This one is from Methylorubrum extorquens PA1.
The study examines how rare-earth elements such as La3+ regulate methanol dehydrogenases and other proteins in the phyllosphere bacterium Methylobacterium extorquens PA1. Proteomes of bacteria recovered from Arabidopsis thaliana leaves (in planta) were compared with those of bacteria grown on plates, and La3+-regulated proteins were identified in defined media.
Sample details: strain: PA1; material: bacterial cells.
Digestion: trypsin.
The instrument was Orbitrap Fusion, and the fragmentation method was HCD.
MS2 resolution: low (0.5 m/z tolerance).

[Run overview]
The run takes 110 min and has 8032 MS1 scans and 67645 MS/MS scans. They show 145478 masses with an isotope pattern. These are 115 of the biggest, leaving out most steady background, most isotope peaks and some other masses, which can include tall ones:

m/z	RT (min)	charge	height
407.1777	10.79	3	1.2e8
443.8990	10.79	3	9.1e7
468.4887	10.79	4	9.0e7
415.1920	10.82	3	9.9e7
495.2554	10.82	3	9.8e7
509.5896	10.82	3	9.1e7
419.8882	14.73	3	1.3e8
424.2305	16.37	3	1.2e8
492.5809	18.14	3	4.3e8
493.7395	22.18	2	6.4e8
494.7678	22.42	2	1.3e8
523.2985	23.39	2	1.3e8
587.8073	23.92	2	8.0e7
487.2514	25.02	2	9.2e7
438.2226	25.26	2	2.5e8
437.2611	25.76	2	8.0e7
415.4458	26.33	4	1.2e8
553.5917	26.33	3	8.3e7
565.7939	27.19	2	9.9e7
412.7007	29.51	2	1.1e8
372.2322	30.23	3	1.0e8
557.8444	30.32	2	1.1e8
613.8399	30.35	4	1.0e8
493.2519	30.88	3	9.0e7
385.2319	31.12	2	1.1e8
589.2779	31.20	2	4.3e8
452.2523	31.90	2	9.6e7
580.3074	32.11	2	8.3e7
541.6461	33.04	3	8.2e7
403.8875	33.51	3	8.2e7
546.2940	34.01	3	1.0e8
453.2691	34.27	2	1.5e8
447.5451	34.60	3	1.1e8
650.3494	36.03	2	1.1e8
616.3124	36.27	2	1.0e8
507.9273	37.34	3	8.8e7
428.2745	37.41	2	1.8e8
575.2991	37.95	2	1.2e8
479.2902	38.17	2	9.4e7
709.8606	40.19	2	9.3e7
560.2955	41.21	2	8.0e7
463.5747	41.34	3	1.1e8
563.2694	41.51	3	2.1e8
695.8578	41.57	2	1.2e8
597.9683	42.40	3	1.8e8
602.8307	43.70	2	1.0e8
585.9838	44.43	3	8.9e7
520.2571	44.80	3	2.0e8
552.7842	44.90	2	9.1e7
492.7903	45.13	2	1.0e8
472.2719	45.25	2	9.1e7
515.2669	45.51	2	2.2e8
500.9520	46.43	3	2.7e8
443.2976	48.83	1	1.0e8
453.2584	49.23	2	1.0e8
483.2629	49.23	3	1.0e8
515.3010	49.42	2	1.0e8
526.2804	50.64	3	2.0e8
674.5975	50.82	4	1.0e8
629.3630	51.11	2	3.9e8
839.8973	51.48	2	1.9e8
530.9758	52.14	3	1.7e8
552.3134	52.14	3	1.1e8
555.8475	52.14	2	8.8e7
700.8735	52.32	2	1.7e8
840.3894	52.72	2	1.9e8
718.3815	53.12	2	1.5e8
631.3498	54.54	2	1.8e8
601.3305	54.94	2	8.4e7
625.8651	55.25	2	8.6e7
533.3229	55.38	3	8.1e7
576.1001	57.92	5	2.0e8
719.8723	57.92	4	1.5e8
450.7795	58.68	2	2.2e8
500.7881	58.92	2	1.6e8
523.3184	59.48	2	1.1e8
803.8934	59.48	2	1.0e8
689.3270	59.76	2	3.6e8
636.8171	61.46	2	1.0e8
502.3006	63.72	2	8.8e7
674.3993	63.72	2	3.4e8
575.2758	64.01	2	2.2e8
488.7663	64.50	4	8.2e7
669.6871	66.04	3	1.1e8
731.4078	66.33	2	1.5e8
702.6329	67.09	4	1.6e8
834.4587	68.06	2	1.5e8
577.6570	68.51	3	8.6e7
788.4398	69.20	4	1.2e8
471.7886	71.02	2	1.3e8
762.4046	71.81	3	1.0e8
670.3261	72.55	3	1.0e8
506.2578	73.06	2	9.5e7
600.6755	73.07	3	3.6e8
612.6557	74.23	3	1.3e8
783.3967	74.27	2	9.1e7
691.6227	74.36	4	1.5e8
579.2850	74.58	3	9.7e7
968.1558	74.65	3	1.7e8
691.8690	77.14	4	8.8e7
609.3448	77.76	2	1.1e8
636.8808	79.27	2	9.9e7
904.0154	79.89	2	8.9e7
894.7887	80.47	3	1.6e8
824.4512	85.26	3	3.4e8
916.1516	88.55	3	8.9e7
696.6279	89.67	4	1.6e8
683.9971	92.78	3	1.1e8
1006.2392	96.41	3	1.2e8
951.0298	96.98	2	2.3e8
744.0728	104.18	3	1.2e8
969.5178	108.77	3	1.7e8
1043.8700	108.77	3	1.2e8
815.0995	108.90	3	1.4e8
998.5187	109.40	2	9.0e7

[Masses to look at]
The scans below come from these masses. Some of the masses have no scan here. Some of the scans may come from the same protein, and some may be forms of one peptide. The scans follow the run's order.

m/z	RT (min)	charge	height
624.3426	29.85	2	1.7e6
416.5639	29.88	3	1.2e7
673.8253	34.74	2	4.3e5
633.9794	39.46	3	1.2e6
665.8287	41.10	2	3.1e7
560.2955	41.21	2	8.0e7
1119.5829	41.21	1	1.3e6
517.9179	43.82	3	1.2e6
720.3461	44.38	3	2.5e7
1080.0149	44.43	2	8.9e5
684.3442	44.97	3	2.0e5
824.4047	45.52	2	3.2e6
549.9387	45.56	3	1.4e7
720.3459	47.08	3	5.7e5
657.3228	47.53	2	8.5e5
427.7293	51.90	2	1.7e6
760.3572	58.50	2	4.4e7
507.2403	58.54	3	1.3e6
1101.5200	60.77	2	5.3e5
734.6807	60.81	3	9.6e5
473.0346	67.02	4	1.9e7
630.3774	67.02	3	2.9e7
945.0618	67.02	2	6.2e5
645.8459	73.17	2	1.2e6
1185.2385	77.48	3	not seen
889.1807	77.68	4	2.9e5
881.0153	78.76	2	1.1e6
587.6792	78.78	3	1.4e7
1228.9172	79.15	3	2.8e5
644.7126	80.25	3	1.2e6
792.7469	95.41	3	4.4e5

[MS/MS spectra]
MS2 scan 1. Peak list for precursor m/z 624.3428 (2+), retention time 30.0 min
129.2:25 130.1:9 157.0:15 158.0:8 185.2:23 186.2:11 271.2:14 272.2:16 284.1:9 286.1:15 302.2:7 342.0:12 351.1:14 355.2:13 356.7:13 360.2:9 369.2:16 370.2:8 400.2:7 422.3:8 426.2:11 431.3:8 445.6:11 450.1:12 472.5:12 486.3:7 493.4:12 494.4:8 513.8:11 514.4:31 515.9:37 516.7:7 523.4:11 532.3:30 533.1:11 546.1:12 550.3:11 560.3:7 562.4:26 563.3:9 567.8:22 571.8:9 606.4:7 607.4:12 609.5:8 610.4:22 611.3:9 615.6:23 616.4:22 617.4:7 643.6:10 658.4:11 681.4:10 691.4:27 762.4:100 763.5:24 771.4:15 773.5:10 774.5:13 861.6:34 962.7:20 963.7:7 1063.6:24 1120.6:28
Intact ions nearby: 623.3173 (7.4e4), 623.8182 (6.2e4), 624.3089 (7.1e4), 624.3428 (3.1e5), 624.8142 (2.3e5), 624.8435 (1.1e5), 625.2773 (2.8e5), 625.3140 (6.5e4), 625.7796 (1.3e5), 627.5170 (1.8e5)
Marked peaks:
y7: 762.4
y8: 861.6
y6: 691.4
y5: 562.4
y1-H2O: 129.2
y10: 1063.6
y7+i: 763.5
parent-H2O²⁺: 615.6
b2: 185.2
y9: 962.7
b4-H2O: 369.2
a2: 157.0
b3: 286.1
y3: 360.2
y5+i: 563.3
y8²⁺: 431.3
y8-H2O²⁺: 422.3
y9+i: 963.7
b5: 486.3
Peptide candidates:
1. IATTVAEAMGRK [99%]
Source protein: Methanol oxidation protein MxaJ (mxaJ, A0A2N9AKP6, Methylorubrum extorquens)

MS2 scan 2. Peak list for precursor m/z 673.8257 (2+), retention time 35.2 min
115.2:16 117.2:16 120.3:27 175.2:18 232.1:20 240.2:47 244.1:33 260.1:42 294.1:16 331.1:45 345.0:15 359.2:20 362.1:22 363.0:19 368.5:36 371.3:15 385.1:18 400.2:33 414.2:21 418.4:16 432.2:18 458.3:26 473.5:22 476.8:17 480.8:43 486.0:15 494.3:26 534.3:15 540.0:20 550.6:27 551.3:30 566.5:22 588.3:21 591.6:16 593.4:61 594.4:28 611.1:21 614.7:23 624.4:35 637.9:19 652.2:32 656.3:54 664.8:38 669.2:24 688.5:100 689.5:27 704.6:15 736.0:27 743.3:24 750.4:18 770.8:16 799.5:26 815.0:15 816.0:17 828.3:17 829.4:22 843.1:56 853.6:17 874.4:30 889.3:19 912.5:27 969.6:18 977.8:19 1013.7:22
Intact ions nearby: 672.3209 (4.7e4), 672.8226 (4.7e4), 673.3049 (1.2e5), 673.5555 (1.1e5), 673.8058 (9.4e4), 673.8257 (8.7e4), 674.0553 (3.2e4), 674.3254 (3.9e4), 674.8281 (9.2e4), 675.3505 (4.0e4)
Marked peaks:
y6: 688.5
b3: 331.1
b2: 260.1
parent-H2O²⁺: 664.8
y11²⁺: 624.4
y6+i: 689.5
y4: 494.3
y8²⁺: 473.5
a2: 232.1
y2: 294.1
y6²⁺: 345.0
Peptide candidates:
1. VC(+57.02)AAEQPPLSM(+15.99)K [99%]
Source protein: Methanol oxidation protein MxaJ (mxaJ, A0A2N9AKP6, Methylorubrum extorquens)

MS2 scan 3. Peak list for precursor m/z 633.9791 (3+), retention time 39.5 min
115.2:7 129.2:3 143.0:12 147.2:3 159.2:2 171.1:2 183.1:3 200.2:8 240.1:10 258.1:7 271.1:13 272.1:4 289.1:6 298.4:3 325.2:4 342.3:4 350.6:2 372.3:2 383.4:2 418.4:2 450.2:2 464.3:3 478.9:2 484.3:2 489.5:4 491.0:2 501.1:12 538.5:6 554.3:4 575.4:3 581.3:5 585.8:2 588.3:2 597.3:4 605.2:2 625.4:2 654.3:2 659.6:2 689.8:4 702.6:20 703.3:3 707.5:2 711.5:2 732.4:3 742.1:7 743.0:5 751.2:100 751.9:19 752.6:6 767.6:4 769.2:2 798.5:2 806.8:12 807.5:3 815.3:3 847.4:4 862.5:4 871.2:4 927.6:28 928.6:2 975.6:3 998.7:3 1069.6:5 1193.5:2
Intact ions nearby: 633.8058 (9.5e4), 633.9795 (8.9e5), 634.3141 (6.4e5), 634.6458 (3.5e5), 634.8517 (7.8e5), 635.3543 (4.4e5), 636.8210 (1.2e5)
Marked peaks:
y14²⁺: 751.2
y13²⁺: 702.6
y2-H2O: 271.1
b2: 143.0
b16²⁺: 806.8
y14³⁺: 501.1
a2: 115.2
y2: 289.1
y11²⁺: 597.3
y8: 847.4
y9: 975.6
y7: 732.4
y3: 418.4
b7: 707.5
y11: 1193.5
y5: 588.3
Peptide candidates:
1. AAEQPPLSMKDGSGLENR [99%]
Source protein: Methanol oxidation protein MxaJ (mxaJ, A0A2N9AKP6, Methylorubrum extorquens)

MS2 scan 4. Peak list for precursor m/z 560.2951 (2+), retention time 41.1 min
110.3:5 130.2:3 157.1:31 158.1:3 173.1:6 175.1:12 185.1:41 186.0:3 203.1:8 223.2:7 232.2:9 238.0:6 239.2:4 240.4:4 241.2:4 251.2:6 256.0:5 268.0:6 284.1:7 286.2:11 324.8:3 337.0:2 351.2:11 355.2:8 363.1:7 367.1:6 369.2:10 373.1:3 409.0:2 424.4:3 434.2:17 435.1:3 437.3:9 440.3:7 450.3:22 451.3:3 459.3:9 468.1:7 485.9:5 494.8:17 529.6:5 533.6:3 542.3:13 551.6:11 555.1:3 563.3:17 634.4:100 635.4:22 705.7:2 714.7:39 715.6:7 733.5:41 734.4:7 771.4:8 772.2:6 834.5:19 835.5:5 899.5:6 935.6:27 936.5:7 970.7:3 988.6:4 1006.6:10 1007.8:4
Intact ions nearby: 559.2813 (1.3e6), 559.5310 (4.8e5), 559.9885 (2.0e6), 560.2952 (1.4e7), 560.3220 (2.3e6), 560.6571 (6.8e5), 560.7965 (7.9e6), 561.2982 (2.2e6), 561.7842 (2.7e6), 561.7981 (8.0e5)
Relative to scan 1, the neutral mass is about 128.10 Da lighter. The peaks in common include scan 1's b2 and b3. Moved by the same mass: scan 1's y3 to 232.2 (y2 here), y5 to 434.2 (y4 here), y6 to 563.3 (y5 here), y7 to 634.4 (y6 here), y8 to 733.5 (y7 here).
Marked peaks:
y6: 634.4
b2: 185.1
y7: 733.5
a2 or y1-H2O: 157.1
y9: 935.6
y6+i: 635.4
y8: 834.5
y4: 434.2
y5: 563.3
y10-H2O²⁺: 494.8
y1: 175.1
b3: 286.2
parent-H2O²⁺: 551.6
b4-H2O: 369.2
y10: 1006.6
y9-H2O²⁺: 459.3
y2: 232.2
y9+i: 936.5
y7+i: 734.4
y3: 363.1
y8+i: 835.5
y10+i: 1007.8
y10-H2O: 988.6
y4+i: 435.1
Peptide candidates:
1. IATTVAEAMGR [99%]
Source protein: Methanol oxidation protein MxaJ (mxaJ, A0A2N9AKP6, Methylorubrum extorquens)

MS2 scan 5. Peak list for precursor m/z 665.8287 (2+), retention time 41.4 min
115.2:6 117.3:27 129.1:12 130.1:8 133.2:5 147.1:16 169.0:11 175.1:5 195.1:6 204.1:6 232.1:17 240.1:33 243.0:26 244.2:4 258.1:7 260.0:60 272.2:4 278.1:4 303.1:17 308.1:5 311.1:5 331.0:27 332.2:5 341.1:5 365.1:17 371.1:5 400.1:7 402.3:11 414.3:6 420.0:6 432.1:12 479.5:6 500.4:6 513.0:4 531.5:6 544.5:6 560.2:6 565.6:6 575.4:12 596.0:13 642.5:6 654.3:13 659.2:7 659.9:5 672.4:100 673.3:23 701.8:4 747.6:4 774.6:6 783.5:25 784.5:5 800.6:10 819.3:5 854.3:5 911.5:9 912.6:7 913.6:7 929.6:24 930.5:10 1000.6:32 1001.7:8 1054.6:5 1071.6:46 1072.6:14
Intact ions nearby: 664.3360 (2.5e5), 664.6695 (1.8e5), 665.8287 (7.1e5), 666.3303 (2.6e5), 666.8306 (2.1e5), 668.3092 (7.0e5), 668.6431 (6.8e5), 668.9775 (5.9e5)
Against scan 2, the neutral mass is about 15.99 Da lighter. Shared peaks include scan 2's b2. Moved by the same mass: scan 2's y2 to 278.1, y6 to 672.4.
Marked peaks:
y6: 672.4
b2: 260.0
y10: 1071.6
y9: 1000.6
y7-NH3: 783.5
y8: 929.6
y6+i: 673.3
y3: 365.1
a3: 303.1
a2: 232.1
y1: 147.1
y10+i: 1072.6
y5: 575.4
y1-H2O: 129.1
b4: 402.3
y7: 800.6
y8+i: 930.5
y8-H2O: 911.5
y9+i: 1001.7
b6: 659.2
y7-NH3+i: 784.5
y10-NH3: 1054.6
y2: 278.1
Peptide candidates:
1. VC(+57.02)AAEQPPLSMK [99%]
Source protein: Methanol oxidation protein MxaJ (mxaJ, A0A2N9AKP6, Methylorubrum extorquens)

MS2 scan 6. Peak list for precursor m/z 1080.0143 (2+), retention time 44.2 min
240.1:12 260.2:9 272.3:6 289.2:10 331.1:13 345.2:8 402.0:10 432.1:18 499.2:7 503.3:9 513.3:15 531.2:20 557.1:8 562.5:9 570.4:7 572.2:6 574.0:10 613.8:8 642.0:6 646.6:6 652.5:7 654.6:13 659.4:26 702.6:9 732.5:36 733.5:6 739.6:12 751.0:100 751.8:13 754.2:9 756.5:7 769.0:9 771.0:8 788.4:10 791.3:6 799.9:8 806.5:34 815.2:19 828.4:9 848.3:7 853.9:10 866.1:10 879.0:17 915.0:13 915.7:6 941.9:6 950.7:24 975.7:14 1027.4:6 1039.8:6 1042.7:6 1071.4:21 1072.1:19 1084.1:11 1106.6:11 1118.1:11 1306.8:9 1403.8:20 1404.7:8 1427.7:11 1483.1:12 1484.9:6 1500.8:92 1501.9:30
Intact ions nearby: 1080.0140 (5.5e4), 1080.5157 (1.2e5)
Against scan 3, this peptide measures about 259.10 Da heavier. Shared peaks include scan 3's y2, y7, y9, y13²⁺ and y14²⁺. Shifted by that mass: that scan's b2 to 402.0 (b4 here), y8 to 1106.6 (y10 here).
Marked peaks:
y14²⁺: 751.0
y14: 1500.8
y7: 732.5
y14+i: 1501.9
b6: 659.4
y18²⁺: 950.7
parent-H2O²⁺: 1071.4
b5 or y4: 531.2
y13: 1403.8
y15²⁺ or b16²⁺: 815.2
b5-H2O or y4-H2O: 513.3
y9: 975.7
b3: 331.1
y17²⁺: 915.0
y10: 1106.6
b13: 1427.7
y2: 289.2
b4: 402.0
a5: 503.3
y13²⁺: 702.6
y12: 1306.8
b2: 260.2
y13+i: 1404.7
b7: 756.5
y5-H2O: 570.4
b14: 1484.9
y2-NH3: 272.3
y7+i: 733.5
Peptide candidates:
1. VC(+57.02)AAEQPPLSMKDGSGLENR [99%]
Source protein: Methanol oxidation protein MxaJ (mxaJ, A0A2N9AKP6, Methylorubrum extorquens)

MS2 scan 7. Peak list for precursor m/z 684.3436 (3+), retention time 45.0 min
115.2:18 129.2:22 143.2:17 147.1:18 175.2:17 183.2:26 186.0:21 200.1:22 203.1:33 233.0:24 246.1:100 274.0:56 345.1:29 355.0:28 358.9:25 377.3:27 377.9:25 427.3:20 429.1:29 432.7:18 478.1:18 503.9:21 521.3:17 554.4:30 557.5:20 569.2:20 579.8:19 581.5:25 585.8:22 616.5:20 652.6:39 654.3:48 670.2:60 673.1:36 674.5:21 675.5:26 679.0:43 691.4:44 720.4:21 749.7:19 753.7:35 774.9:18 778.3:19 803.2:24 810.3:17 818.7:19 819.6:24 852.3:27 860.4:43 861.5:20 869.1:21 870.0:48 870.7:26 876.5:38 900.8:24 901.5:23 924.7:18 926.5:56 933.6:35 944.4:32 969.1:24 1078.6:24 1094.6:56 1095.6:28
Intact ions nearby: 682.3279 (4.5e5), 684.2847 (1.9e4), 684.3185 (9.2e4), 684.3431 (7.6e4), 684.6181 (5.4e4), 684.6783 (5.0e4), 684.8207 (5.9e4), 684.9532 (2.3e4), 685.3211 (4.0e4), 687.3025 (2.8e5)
Marked peaks:
b6: 673.1
y17²⁺: 933.6
b8: 944.4
y11²⁺: 554.4
y8: 852.3
y7²⁺: 377.3
y18²⁺: 969.1
b2: 186.0
y16²⁺: 869.1
y16³⁺: 579.8
y1: 147.1
b14²⁺: 774.9
b9²⁺: 521.3
Peptide candidates:
1. (+43.01)-AAEDNERDPASVHLVAVSK [80%]
Source protein: Pyridoxal phosphate homeostasis protein (KEC54_09070, A0AAX3WN76, Methylorubrum extorquens), if the peptide is right

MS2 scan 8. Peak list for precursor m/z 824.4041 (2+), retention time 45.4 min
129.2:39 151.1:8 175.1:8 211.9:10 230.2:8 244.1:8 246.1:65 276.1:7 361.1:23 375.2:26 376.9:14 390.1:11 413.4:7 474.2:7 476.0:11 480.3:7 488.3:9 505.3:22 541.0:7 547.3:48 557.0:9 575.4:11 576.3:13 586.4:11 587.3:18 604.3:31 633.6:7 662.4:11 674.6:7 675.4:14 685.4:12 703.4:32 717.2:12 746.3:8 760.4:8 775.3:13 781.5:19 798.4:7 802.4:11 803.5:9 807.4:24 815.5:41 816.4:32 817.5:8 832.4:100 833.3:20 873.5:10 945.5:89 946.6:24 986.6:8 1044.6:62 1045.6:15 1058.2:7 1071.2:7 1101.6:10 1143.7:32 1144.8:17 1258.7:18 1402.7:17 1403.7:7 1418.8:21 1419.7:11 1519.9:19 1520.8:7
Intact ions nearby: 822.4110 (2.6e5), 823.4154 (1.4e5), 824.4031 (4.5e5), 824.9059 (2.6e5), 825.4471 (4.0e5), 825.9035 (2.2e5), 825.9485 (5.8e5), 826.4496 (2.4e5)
Marked peaks:
y8: 832.4
y9: 945.5
y2: 246.1
y10: 1044.6
y5: 547.3
parent-H2O²⁺: 815.5
y11: 1143.7
b6: 703.4
b5: 604.3
y9+i: 946.6
y3: 361.1
b4: 505.3
y13: 1418.8
y8+i: 833.3
y14: 1519.9
y12: 1258.7
b5-NH3: 587.3
y11+i: 1144.8
b13: 1402.7
y10+i: 1045.6
a6: 675.4
y7: 775.3
a5: 576.3
b6-H2O: 685.4
y13+i: 1419.7
y6: 662.4
b3: 390.1
b5-H2O: 586.4
b10: 1101.6
b8: 873.5
b4-NH3: 488.3
y1: 175.1
b9: 986.6
b2: 230.2
y14²⁺: 760.4
b13+i: 1403.7
y14+i: 1520.8
b7-H2O: 798.4
Peptide candidates:
1. KTC(+57.02)DVVIGLDADDAR [99%]
Source protein: Methanol oxidation protein MxaJ (mxaJ, A0A2N9AKP6, Methylorubrum extorquens)

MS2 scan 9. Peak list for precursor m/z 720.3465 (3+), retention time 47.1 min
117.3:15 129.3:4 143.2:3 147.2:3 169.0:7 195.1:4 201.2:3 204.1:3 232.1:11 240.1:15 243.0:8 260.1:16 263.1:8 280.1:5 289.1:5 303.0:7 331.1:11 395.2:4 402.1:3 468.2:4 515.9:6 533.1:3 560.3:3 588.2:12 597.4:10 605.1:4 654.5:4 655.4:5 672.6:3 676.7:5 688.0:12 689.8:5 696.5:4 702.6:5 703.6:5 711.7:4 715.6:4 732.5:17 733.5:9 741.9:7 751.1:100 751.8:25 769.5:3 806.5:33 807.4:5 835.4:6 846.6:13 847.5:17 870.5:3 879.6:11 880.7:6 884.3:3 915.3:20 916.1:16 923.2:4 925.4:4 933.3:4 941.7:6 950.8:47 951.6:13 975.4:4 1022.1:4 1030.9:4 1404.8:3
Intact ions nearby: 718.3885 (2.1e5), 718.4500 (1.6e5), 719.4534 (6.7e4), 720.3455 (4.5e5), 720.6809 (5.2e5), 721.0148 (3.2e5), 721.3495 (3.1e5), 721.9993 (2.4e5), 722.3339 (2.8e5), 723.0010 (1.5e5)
The same neutral mass as scan 6, at another charge, but 3 min later. Recurring here: scan 6's b4, y2, y7, y9, y13²⁺, y14²⁺, y17²⁺ and y18²⁺.
Marked peaks:
y14²⁺: 751.1
y18²⁺: 950.8
y17²⁺: 915.3
y7: 732.5
y8: 847.5
b2: 260.1
y5: 588.2
y16²⁺: 879.6
b3: 331.1
a2: 232.1
y11²⁺: 597.4
y7+i: 733.5
b8-H2O: 835.4
y2: 289.1
y13²⁺: 702.6
y9: 975.4
b4: 402.1
Peptide candidates:
1. VC(+57.02)AAEQPPLSMKDGSGLENR [99%]
Source protein: Methanol oxidation protein MxaJ (mxaJ, A0A2N9AKP6, Methylorubrum extorquens)

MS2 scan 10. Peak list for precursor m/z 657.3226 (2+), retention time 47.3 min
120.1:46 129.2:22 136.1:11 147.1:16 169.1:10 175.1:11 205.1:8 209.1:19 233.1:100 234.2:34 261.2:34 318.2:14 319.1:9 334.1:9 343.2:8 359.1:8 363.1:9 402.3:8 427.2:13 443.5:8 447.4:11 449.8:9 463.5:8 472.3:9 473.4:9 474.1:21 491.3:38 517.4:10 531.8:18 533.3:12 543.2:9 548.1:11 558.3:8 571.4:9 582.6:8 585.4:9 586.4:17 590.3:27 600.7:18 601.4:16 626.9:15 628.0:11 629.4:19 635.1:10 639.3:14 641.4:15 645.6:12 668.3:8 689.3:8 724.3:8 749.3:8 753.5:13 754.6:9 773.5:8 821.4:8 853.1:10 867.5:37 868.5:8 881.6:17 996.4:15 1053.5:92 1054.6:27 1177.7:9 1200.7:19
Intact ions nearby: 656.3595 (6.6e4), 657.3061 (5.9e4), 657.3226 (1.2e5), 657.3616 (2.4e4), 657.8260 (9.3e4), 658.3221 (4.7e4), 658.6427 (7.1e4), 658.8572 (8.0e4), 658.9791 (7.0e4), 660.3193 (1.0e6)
Marked peaks:
a2: 233.1
y9: 1053.5
Imm-F: 120.1
y4: 491.3
y7: 867.5
b2: 261.2
y5: 590.3
y9+i: 1054.6
y1-H2O: 129.2
y10: 1200.7
y10²⁺: 600.7
y1: 147.1
y8: 996.4
b3: 318.2
y6: 753.5
a5: 533.3
Imm-Y: 136.1
b4: 447.4
b5-H2O: 543.2
y3: 363.1
y7+i: 868.5
b6: 724.3
Peptide candidates:
1. IFGENYVQESK [50%]
2. LFGENYVQESK [50%]
Source protein: Pyridoxal phosphate homeostasis protein (KEC54_09070, A0AAX3WN76, Methylorubrum extorquens)

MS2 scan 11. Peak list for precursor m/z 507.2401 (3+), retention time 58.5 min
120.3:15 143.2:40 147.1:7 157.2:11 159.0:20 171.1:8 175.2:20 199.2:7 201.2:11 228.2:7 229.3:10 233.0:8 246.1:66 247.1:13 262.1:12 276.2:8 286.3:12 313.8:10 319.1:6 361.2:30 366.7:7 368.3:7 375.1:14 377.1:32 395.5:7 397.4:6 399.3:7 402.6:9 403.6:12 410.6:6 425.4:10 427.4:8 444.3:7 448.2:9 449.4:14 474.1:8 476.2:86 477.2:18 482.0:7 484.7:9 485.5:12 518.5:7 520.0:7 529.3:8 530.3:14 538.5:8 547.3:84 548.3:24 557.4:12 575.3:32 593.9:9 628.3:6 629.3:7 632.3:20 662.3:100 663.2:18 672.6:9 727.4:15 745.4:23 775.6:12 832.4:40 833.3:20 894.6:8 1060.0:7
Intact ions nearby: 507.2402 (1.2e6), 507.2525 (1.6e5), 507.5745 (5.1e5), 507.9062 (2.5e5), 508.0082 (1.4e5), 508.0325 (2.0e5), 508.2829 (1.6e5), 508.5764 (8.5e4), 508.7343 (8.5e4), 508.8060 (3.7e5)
Against scan 8, this peptide measures about 128.10 Da lighter. Shared peaks include that scan's y1, y2, y3, y5, y6 and y8. Moved by the same mass: that scan's b3 to 262.1 (b2 here), b4 to 377.1 (b3 here), b6 to 575.3 (b5 here), b8 to 745.4 (b7 here).
Marked peaks:
y6: 662.3
b4 or y4: 476.2
y5: 547.3
y2: 246.1
y8: 832.4
b5: 575.3
b3: 377.1
y3: 361.2
y5+i: 548.3
b7: 745.4
y1: 175.2
y8+i: 833.3
y6+i: 663.2
b7-H2O: 727.4
y5-NH3: 530.3
b2: 262.1
y1-H2O: 157.2
y5-H2O: 529.3
y2-H2O: 228.2
Peptide candidates:
1. TC(+57.02)DVVIGLDADDAR [99%]
Source protein: Methanol oxidation protein MxaJ (mxaJ, A0A2N9AKP6, Methylorubrum extorquens)

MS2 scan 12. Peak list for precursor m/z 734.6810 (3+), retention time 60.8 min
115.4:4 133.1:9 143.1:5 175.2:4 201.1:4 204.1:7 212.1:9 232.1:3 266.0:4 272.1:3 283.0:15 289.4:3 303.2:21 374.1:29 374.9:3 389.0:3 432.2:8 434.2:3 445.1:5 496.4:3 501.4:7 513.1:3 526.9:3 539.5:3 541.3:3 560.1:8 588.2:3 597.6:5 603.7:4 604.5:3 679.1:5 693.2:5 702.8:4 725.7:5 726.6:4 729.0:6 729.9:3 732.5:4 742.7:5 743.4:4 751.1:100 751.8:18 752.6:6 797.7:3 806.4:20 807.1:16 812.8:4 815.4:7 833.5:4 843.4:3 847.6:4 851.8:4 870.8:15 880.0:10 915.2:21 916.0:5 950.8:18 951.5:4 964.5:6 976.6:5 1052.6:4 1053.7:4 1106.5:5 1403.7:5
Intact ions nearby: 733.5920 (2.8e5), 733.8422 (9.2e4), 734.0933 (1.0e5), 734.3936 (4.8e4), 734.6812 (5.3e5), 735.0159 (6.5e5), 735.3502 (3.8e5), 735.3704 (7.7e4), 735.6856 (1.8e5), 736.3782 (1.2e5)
Compared with scan 9, the neutral mass is about 43.00 Da heavier. The peaks in common include that scan's y2, y7, y11²⁺, y14²⁺, y17²⁺ and y18²⁺. Shifted by that mass: that scan's b2 to 303.2, b3 to 374.1, b4 to 445.1.
Marked peaks:
y14²⁺: 751.1
b3: 374.1
y17²⁺: 915.2
b2: 303.2
y15-H2O²⁺ or y15-NH3²⁺: 806.4
y18²⁺: 950.8
y16-H2O²⁺ or y16-NH3²⁺: 870.8
y13: 1403.7
y10: 1106.5
b1: 143.1
y11²⁺: 597.6
b4: 445.1
y1: 175.2
y7: 732.5
b3+i: 374.9
y2-NH3: 272.1
y2: 289.4
Peptide candidates:
1. (+43.01)-VC(+57.02)AAEQPPLSMKDGSGLENR [90%]
Source protein: Methanol oxidation protein MxaJ (mxaJ, A0A2N9AKP6, Methylorubrum extorquens)

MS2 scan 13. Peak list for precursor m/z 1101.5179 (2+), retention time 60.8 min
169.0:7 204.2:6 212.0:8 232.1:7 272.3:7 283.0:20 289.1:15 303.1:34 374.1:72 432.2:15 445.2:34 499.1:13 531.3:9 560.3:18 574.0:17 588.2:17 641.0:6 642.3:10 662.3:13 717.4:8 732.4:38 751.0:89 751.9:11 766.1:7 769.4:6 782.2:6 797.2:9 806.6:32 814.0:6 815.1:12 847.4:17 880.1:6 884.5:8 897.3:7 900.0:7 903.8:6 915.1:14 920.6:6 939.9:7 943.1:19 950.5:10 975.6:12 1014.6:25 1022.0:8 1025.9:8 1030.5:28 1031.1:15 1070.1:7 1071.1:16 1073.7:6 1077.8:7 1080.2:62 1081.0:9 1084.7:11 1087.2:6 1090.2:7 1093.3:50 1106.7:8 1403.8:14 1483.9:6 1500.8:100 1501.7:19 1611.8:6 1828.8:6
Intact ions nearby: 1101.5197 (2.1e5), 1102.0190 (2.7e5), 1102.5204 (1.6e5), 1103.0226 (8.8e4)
The same neutral mass as scan 12, in a different charge state and at about the same time. Recurring here: scan 12's b4, y2, y7, y10, y13, y14²⁺, y17²⁺ and y18²⁺.
Marked peaks:
y14: 1500.8
y14²⁺: 751.0
b3: 374.1
parent-NH3²⁺: 1093.3
y7: 732.4
b4: 445.2
b2: 303.1
y19²⁺: 1030.5
b19²⁺: 1014.6
y14+i: 1501.7
y5: 588.2
y8: 847.4
y2: 289.1
y13: 1403.8
y17²⁺: 915.1
y15²⁺: 815.1
y9: 975.6
y18²⁺: 950.5
y4: 531.3
y10: 1106.7
b7-NH3: 782.2
y14-NH3: 1483.9
y15-NH3: 1611.8
y17: 1828.8
Peptide candidates:
1. (+43.01)-VC(+57.02)AAEQPPLSMKDGSGLENR [90%]
Source protein: Methanol oxidation protein MxaJ (mxaJ, A0A2N9AKP6, Methylorubrum extorquens)

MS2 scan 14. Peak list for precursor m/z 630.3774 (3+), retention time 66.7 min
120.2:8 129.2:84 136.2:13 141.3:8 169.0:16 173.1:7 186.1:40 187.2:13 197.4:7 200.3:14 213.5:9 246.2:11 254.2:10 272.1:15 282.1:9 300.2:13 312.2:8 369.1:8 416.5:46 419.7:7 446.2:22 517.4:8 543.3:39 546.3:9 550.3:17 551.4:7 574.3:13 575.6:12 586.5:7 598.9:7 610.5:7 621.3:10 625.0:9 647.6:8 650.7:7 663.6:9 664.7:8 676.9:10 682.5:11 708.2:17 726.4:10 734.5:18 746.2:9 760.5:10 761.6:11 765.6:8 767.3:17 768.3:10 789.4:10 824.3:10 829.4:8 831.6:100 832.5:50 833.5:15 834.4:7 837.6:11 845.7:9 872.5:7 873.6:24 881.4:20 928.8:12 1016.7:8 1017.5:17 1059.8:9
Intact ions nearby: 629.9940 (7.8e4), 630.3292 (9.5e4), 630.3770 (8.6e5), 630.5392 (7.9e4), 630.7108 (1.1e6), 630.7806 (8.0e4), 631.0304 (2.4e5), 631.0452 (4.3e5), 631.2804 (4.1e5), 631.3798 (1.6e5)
Marked peaks:
y7: 831.6
y7+i: 832.5
y7²⁺: 416.5
b7: 873.6
y15²⁺: 881.4
y6: 734.5
y4: 550.3
y12²⁺: 708.2
b2: 200.3
Imm-Y: 136.2
a3: 300.2
b5: 574.3
b6: 760.5
y14²⁺: 845.7
y5: 663.6
Imm-F: 120.2
y9: 1016.7
y4+i: 551.4
Peptide candidates:
1. KAQFVWLGKPAIYLVR [99%]
Source protein: Methanol oxidation protein MxaJ (mxaJ, A0A2N9AKP6, Methylorubrum extorquens)

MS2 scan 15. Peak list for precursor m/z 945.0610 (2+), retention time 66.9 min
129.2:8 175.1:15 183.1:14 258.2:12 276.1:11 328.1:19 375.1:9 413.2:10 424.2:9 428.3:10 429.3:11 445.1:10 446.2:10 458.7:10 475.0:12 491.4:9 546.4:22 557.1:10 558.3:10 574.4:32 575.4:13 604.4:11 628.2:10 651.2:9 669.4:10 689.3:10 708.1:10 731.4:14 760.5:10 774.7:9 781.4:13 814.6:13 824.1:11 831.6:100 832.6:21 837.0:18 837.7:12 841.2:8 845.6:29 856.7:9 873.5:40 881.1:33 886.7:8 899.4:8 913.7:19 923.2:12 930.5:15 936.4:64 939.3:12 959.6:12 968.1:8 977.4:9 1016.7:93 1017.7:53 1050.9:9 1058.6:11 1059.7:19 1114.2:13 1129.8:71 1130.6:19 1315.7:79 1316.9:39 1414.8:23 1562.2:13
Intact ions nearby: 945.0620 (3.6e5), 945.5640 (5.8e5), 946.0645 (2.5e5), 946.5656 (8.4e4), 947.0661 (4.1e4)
The same neutral mass as scan 14, in a different charge state and at about the same time. Recurring here: that scan's b5, b6, b7, y7, y9, y12²⁺ and y15²⁺.
Marked peaks:
y7: 831.6
y9: 1016.7
y11: 1315.7
y10: 1129.8
parent-H2O²⁺: 936.4
y9+i: 1017.7
b7: 873.5
y11+i: 1316.9
y15²⁺: 881.1
b5: 574.4
a7 or y14²⁺: 845.6
y12: 1414.8
a5: 546.4
y7+i: 832.6
b3: 328.1
y10+i: 1130.6
y1: 175.1
b8: 930.5
b2-NH3: 183.1
y13²⁺: 781.4
b5+i: 575.4
y7-NH3: 814.6
y8: 959.6
b9: 1058.6
y12²⁺: 708.1
b6: 760.5
Peptide candidates:
1. KAQFVWLGKPAIYLVR [99%]
Source protein: Methanol oxidation protein MxaJ (mxaJ, A0A2N9AKP6, Methylorubrum extorquens)

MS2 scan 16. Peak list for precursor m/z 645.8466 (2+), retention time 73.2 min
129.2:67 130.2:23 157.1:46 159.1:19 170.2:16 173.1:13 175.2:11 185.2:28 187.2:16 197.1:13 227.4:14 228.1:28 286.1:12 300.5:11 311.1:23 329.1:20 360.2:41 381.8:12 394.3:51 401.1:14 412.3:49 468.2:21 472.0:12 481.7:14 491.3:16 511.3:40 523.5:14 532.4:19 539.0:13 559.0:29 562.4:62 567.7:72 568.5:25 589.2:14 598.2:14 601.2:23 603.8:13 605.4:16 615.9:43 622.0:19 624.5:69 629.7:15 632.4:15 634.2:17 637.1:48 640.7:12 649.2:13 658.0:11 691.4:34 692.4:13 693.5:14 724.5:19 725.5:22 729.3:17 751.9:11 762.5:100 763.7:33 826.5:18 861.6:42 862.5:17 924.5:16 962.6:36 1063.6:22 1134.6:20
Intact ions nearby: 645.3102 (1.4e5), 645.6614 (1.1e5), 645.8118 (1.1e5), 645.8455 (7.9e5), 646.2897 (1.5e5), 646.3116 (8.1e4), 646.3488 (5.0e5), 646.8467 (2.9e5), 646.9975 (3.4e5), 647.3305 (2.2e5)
Compared with scan 1, this peptide measures about 43.01 Da heavier. The peaks in common include that scan's y3, y5, y6, y7, y8, y9 and y10. Shifted by that mass: scan 1's b2 to 228.1, b3 to 329.1.
Marked peaks:
y7: 762.5
y11²⁺: 567.7
a1: 129.2
y5: 562.4
b4-H2O: 412.3
parent-H2O²⁺: 637.1
b1: 157.1
y8: 861.6
y3: 360.2
b5-H2O: 511.3
y9: 962.6
y6: 691.4
y7+i: 763.7
b2: 228.1
y10: 1063.6
y11: 1134.6
b3: 329.1
y10²⁺: 532.4
y8+i: 862.5
b7: 729.3
y4: 491.3
y6+i: 692.4
y7²⁺: 381.8
Peptide candidates:
1. (+43.01)-IATTVAEAMGRK [90%]
Source protein: Methanol oxidation protein MxaJ (mxaJ, A0A2N9AKP6, Methylorubrum extorquens)

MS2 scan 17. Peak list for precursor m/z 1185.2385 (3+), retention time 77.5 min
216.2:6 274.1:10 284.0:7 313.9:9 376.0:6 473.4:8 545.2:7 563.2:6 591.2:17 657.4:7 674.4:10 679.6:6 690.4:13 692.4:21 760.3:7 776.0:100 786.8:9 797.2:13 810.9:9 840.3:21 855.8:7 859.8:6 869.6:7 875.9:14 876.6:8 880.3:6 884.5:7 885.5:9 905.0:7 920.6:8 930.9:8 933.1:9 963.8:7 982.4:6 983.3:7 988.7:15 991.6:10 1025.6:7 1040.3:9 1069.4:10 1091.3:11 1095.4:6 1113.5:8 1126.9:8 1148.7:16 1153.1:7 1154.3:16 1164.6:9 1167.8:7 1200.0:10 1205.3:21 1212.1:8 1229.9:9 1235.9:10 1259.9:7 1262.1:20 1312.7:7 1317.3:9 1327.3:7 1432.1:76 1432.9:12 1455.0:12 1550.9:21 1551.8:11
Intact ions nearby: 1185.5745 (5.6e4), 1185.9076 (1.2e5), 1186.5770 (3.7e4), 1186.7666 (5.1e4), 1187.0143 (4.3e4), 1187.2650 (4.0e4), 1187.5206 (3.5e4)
Marked peaks:
y16²⁺: 776.0
y28²⁺: 1432.1
b6: 692.4
y24²⁺: 1205.3
y16: 1550.9
y17²⁺: 840.3
y25²⁺: 1262.1
b5: 591.2
y29³⁺: 988.7
y18²⁺: 875.9
y16+i: 1551.8
b6-H2O or b12²⁺: 674.4
y2: 274.1
y9: 885.5
y21²⁺: 1040.3
y19²⁺: 933.1
b3: 376.0
a5: 563.2
Peptide candidates:
1. MDESQTPDQISDQTLDAKPPVGEADVAAGLAEVR [90%]
Source protein: Pyridoxal phosphate homeostasis protein (KEC54_09070, A0AAX3WN76, Methylorubrum extorquens)

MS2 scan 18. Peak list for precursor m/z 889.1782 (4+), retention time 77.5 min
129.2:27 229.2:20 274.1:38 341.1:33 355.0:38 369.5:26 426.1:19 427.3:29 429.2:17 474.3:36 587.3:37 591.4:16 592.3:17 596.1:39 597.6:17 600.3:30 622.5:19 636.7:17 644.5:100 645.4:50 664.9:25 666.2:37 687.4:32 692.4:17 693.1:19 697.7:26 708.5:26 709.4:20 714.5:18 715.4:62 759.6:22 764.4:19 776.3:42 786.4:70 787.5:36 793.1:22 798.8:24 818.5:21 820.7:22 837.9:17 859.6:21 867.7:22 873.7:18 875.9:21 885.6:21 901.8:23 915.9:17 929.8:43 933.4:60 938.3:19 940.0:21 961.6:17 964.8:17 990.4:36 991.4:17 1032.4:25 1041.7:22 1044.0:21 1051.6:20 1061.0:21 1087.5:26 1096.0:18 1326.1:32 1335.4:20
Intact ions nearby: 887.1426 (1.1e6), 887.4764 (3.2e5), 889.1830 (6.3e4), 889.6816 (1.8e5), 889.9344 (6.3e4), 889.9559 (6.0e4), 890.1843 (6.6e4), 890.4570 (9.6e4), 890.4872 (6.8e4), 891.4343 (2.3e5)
Same neutral mass as scan 17, in a different charge state and at about the same time. Recurring here: scan 17's y2, y9, y18²⁺ and y19²⁺.
Marked peaks:
y6: 644.5
y8: 786.4
y7: 715.4
y19²⁺: 933.4
y6+i: 645.4
y2: 274.1
y5: 587.3
y4: 474.3
y8+i: 787.5
y26²⁺ or b25-H2O²⁺: 1326.1
b9: 1032.4
y9: 885.6
y18²⁺: 875.9
b25²⁺: 1335.4
b17²⁺: 938.3
y19³⁺: 622.5
Peptide candidates:
1. MDESQTPDQISDQTLDAKPPVGEADVAAGLAEVR [90%]
Source protein: Pyridoxal phosphate homeostasis protein (KEC54_09070, A0AAX3WN76, Methylorubrum extorquens)

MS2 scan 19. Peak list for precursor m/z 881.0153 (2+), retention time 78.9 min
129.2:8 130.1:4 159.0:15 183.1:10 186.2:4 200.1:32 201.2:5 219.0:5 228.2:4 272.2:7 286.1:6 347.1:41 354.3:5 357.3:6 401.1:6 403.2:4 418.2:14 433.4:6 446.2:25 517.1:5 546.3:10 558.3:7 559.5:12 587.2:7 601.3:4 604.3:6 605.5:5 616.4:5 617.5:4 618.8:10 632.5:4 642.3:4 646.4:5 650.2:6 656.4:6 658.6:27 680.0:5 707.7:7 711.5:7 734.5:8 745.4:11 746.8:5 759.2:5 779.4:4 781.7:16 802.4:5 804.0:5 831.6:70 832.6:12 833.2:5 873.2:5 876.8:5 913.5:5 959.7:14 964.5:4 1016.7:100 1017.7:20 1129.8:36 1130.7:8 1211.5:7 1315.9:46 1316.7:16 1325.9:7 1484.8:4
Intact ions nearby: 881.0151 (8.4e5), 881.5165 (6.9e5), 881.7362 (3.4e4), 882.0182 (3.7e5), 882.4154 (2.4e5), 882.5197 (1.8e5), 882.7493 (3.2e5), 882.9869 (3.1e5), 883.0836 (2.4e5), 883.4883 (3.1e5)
Compared with scan 15, this peptide measures about 128.09 Da lighter. Shared peaks include scan 15's y7, y8, y9, y10, y11 and y13²⁺. Moved by the same mass: that scan's b3 to 200.1 (b2 here), b5 to 446.2 (b4 here), b6 to 632.5 (b5 here), b7 to 745.4 (b6 here), b8 to 802.4 (b7 here).
Marked peaks:
y9: 1016.7
y7: 831.6
y11: 1315.9
b3: 347.1
y10: 1129.8
b2: 200.1
y11²⁺: 658.6
b4: 446.2
y9+i: 1017.7
y13²⁺: 781.7
Imm-W: 159.0
y8: 959.7
a4: 418.2
y7+i: 832.6
b6: 745.4
b2-NH3: 183.1
y6: 734.5
y10+i: 1130.7
a5: 604.3
b7: 802.4
b8-NH3: 913.5
y5-NH3: 646.4
b5: 632.5
Peptide candidates:
1. AQFVWLGKPAIYLVR [99%]
Source protein: Methanol oxidation protein MxaJ (mxaJ, A0A2N9AKP6, Methylorubrum extorquens)

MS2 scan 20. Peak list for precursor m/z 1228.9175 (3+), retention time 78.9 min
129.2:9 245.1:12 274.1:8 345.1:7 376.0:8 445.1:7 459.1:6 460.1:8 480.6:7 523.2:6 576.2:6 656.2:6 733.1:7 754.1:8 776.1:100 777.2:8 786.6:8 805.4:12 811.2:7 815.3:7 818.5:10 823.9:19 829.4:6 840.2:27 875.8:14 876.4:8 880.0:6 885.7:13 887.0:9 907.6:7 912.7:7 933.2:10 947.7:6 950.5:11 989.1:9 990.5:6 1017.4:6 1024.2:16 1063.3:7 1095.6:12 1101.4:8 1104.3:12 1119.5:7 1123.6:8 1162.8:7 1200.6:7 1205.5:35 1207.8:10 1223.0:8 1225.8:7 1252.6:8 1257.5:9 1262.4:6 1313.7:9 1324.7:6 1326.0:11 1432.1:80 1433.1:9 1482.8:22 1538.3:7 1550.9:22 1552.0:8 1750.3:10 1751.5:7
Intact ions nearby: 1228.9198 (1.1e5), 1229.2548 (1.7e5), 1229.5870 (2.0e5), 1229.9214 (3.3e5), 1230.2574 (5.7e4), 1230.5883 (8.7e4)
Compared with scan 17, this peptide measures about 131.04 Da heavier. The peaks in common include that scan's y9, y16, y16²⁺, y17²⁺, y18²⁺, y19²⁺, y24²⁺ and y28²⁺.
Marked peaks:
y16²⁺: 776.1
y28²⁺: 1432.1
y24²⁺: 1205.5
y17²⁺: 840.2
y16: 1550.9
y18²⁺: 875.8
y9: 885.7
y22²⁺: 1104.3
b7-H2O: 805.4
b2-H2O: 245.1
y26²⁺: 1326.0
y19²⁺: 933.2
y18: 1750.3
y13: 1257.5
y2: 274.1
y8: 786.6
y16+i: 1552.0
parent-H2O³⁺: 1223.0
y12: 1200.6
b9-H2O: 1017.4
b5-H2O: 576.2
Peptide candidates:
1. MMDESQTPDQISDQTLDAKPPVGEADVAAGLAEVR [90%]
Source protein: Pyridoxal phosphate homeostasis protein (KEC54_09070, A0AAX3WN76, Methylorubrum extorquens)

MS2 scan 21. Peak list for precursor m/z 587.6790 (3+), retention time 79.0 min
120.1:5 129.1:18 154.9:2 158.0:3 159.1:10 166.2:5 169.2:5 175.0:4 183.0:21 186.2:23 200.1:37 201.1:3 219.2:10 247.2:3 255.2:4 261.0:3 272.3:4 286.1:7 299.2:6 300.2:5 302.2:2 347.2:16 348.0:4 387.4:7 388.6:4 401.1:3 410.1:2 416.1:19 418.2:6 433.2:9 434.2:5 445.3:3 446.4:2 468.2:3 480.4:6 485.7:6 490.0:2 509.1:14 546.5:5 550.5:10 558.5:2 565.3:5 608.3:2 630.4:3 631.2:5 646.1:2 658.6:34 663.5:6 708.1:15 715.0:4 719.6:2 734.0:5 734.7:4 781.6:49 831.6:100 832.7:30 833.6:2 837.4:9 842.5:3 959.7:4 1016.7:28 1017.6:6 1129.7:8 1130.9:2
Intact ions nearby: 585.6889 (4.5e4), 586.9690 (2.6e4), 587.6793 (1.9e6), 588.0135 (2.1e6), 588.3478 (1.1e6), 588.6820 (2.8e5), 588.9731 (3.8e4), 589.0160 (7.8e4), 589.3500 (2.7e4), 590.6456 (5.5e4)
The same neutral mass as scan 19, at another charge and at about the same time. The peaks in common include scan 19's b3, y6, y7, y8, y9, y10, y11²⁺ and y13²⁺.
Marked peaks:
y7: 831.6
y13²⁺: 781.6
b2: 200.1
y11²⁺: 658.6
y7+i: 832.7
y9: 1016.7
y7²⁺: 416.1
b3: 347.2
y12²⁺: 708.1
y9²⁺: 509.1
Imm-W: 159.1
y10: 1129.7
y3: 387.4
y9+i: 1017.6
y5: 663.5
y8²⁺: 480.4
Imm-F: 120.1
y10²⁺: 565.3
y6: 734.7
y8: 959.7
Peptide candidates:
1. AQFVWLGKPAIYLVR [99%]
Source protein: Methanol oxidation protein MxaJ (mxaJ, A0A2N9AKP6, Methylorubrum extorquens)

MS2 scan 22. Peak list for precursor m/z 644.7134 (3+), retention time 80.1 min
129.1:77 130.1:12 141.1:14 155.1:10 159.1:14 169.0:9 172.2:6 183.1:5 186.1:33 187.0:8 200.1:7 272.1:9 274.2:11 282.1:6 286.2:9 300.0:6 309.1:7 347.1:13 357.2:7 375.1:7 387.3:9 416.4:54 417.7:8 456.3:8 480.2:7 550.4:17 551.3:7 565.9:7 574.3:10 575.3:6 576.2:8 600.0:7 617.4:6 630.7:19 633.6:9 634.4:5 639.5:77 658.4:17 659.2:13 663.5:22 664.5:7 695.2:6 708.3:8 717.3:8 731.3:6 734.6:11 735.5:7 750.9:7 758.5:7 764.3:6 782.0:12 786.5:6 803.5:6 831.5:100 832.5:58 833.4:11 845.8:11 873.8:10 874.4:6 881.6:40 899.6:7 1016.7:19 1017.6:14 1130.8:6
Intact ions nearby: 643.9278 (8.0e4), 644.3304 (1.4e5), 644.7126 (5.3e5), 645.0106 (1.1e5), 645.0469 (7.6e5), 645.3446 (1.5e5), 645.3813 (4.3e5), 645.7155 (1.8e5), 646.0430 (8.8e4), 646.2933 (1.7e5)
Marked peaks: -
Peptide candidates: no peptide assigned

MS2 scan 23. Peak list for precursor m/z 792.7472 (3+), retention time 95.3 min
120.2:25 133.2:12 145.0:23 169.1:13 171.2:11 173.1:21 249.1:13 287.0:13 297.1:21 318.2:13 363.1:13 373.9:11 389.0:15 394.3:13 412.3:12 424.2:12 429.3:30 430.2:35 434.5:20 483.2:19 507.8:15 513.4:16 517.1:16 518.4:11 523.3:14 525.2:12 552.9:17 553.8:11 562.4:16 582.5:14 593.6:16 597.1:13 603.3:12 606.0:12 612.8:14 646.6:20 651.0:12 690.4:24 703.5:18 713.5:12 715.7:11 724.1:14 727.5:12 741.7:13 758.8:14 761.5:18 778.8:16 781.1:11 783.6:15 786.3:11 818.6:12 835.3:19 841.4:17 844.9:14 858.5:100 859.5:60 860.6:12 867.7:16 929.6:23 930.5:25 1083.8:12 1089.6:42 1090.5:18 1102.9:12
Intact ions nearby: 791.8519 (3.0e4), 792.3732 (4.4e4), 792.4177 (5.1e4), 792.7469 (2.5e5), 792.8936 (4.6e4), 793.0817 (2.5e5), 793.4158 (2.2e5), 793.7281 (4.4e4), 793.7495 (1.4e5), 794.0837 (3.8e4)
Marked peaks:
y8: 858.5
y8+i: 859.5
y10: 1089.6
b5 or y8²⁺: 430.2
Imm-F: 120.2
y6: 690.4
y9: 929.6
b2: 173.1
y7: 761.5
y10+i: 1090.5
y5: 562.4
y22²⁺: 1102.9
b5-H2O: 412.3
b8: 713.5
Peptide candidates:
1. TAASVVALTAFAALC(+57.02)APAQAQDTK [90%]
Source protein: a variant or close relative of Methanol oxidation protein MxaJ (mxaJ, A0A2N9AKP6, Methylorubrum extorquens)

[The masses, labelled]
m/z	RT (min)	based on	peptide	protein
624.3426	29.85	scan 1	IATTVAEAMGRK	mxaJ
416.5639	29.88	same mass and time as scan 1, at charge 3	IATTVAEAMGRK	mxaJ
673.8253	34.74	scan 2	VC(+57.02)AAEQPPLSM(+15.99)K	mxaJ
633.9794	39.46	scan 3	AAEQPPLSMKDGSGLENR	mxaJ
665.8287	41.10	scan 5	VC(+57.02)AAEQPPLSMK	mxaJ
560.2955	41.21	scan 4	IATTVAEAMGR	mxaJ
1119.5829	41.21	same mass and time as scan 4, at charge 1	IATTVAEAMGR	mxaJ
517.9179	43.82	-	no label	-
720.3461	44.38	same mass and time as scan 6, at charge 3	VC(+57.02)AAEQPPLSMKDGSGLENR	mxaJ
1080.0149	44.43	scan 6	VC(+57.02)AAEQPPLSMKDGSGLENR	mxaJ
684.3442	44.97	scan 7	(+43.01)-AAEDNERDPASVHLVAVSK (uncertain)	Pyridoxal phosphate homeostasis protein (A0AAX3WN76), if the peptide is right
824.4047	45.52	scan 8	KTC(+57.02)DVVIGLDADDAR	mxaJ
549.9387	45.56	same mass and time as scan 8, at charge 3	KTC(+57.02)DVVIGLDADDAR	mxaJ
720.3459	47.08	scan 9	VC(+57.02)AAEQPPLSMKDGSGLENR	mxaJ
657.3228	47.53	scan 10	IFGENYVQESK (I or L uncertain)	Pyridoxal phosphate homeostasis protein (A0AAX3WN76)
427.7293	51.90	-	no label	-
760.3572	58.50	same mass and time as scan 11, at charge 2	TC(+57.02)DVVIGLDADDAR	mxaJ
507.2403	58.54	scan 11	TC(+57.02)DVVIGLDADDAR	mxaJ
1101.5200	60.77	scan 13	(+43.01)-VC(+57.02)AAEQPPLSMKDGSGLENR	mxaJ
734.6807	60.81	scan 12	(+43.01)-VC(+57.02)AAEQPPLSMKDGSGLENR	mxaJ
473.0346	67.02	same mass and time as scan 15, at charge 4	KAQFVWLGKPAIYLVR	mxaJ
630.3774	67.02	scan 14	KAQFVWLGKPAIYLVR	mxaJ
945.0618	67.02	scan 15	KAQFVWLGKPAIYLVR	mxaJ
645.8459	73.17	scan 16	(+43.01)-IATTVAEAMGRK	mxaJ
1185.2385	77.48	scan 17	MDESQTPDQISDQTLDAKPPVGEADVAAGLAEVR	Pyridoxal phosphate homeostasis protein (A0AAX3WN76)
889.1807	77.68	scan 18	MDESQTPDQISDQTLDAKPPVGEADVAAGLAEVR	Pyridoxal phosphate homeostasis protein (A0AAX3WN76)
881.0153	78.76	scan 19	AQFVWLGKPAIYLVR	mxaJ
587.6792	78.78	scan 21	AQFVWLGKPAIYLVR	mxaJ
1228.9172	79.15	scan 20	MMDESQTPDQISDQTLDAKPPVGEADVAAGLAEVR	Pyridoxal phosphate homeostasis protein (A0AAX3WN76)
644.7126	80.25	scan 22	no label	-
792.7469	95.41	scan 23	TAASVVALTAFAALC(+57.02)APAQAQDTK	a variant or close relative of mxaJ

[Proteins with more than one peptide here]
- Scans 1, 2, 3, 4, 5, 6, 8, 9, 11, 12, 13, 14, 15, 16, 19, 21 and 23: 10 peptides of Methanol oxidation protein MxaJ (mxaJ, A0A2N9AKP6, Methylorubrum extorquens) or of its close relatives.
- Scans 10, 17, 18 and 20: 3 peptides of Pyridoxal phosphate homeostasis protein (KEC54_09070, A0AAX3WN76, Methylorubrum extorquens). These scans cover residues 1-35 and 76-86 of its 247 residues. Scan 7 may belong here too.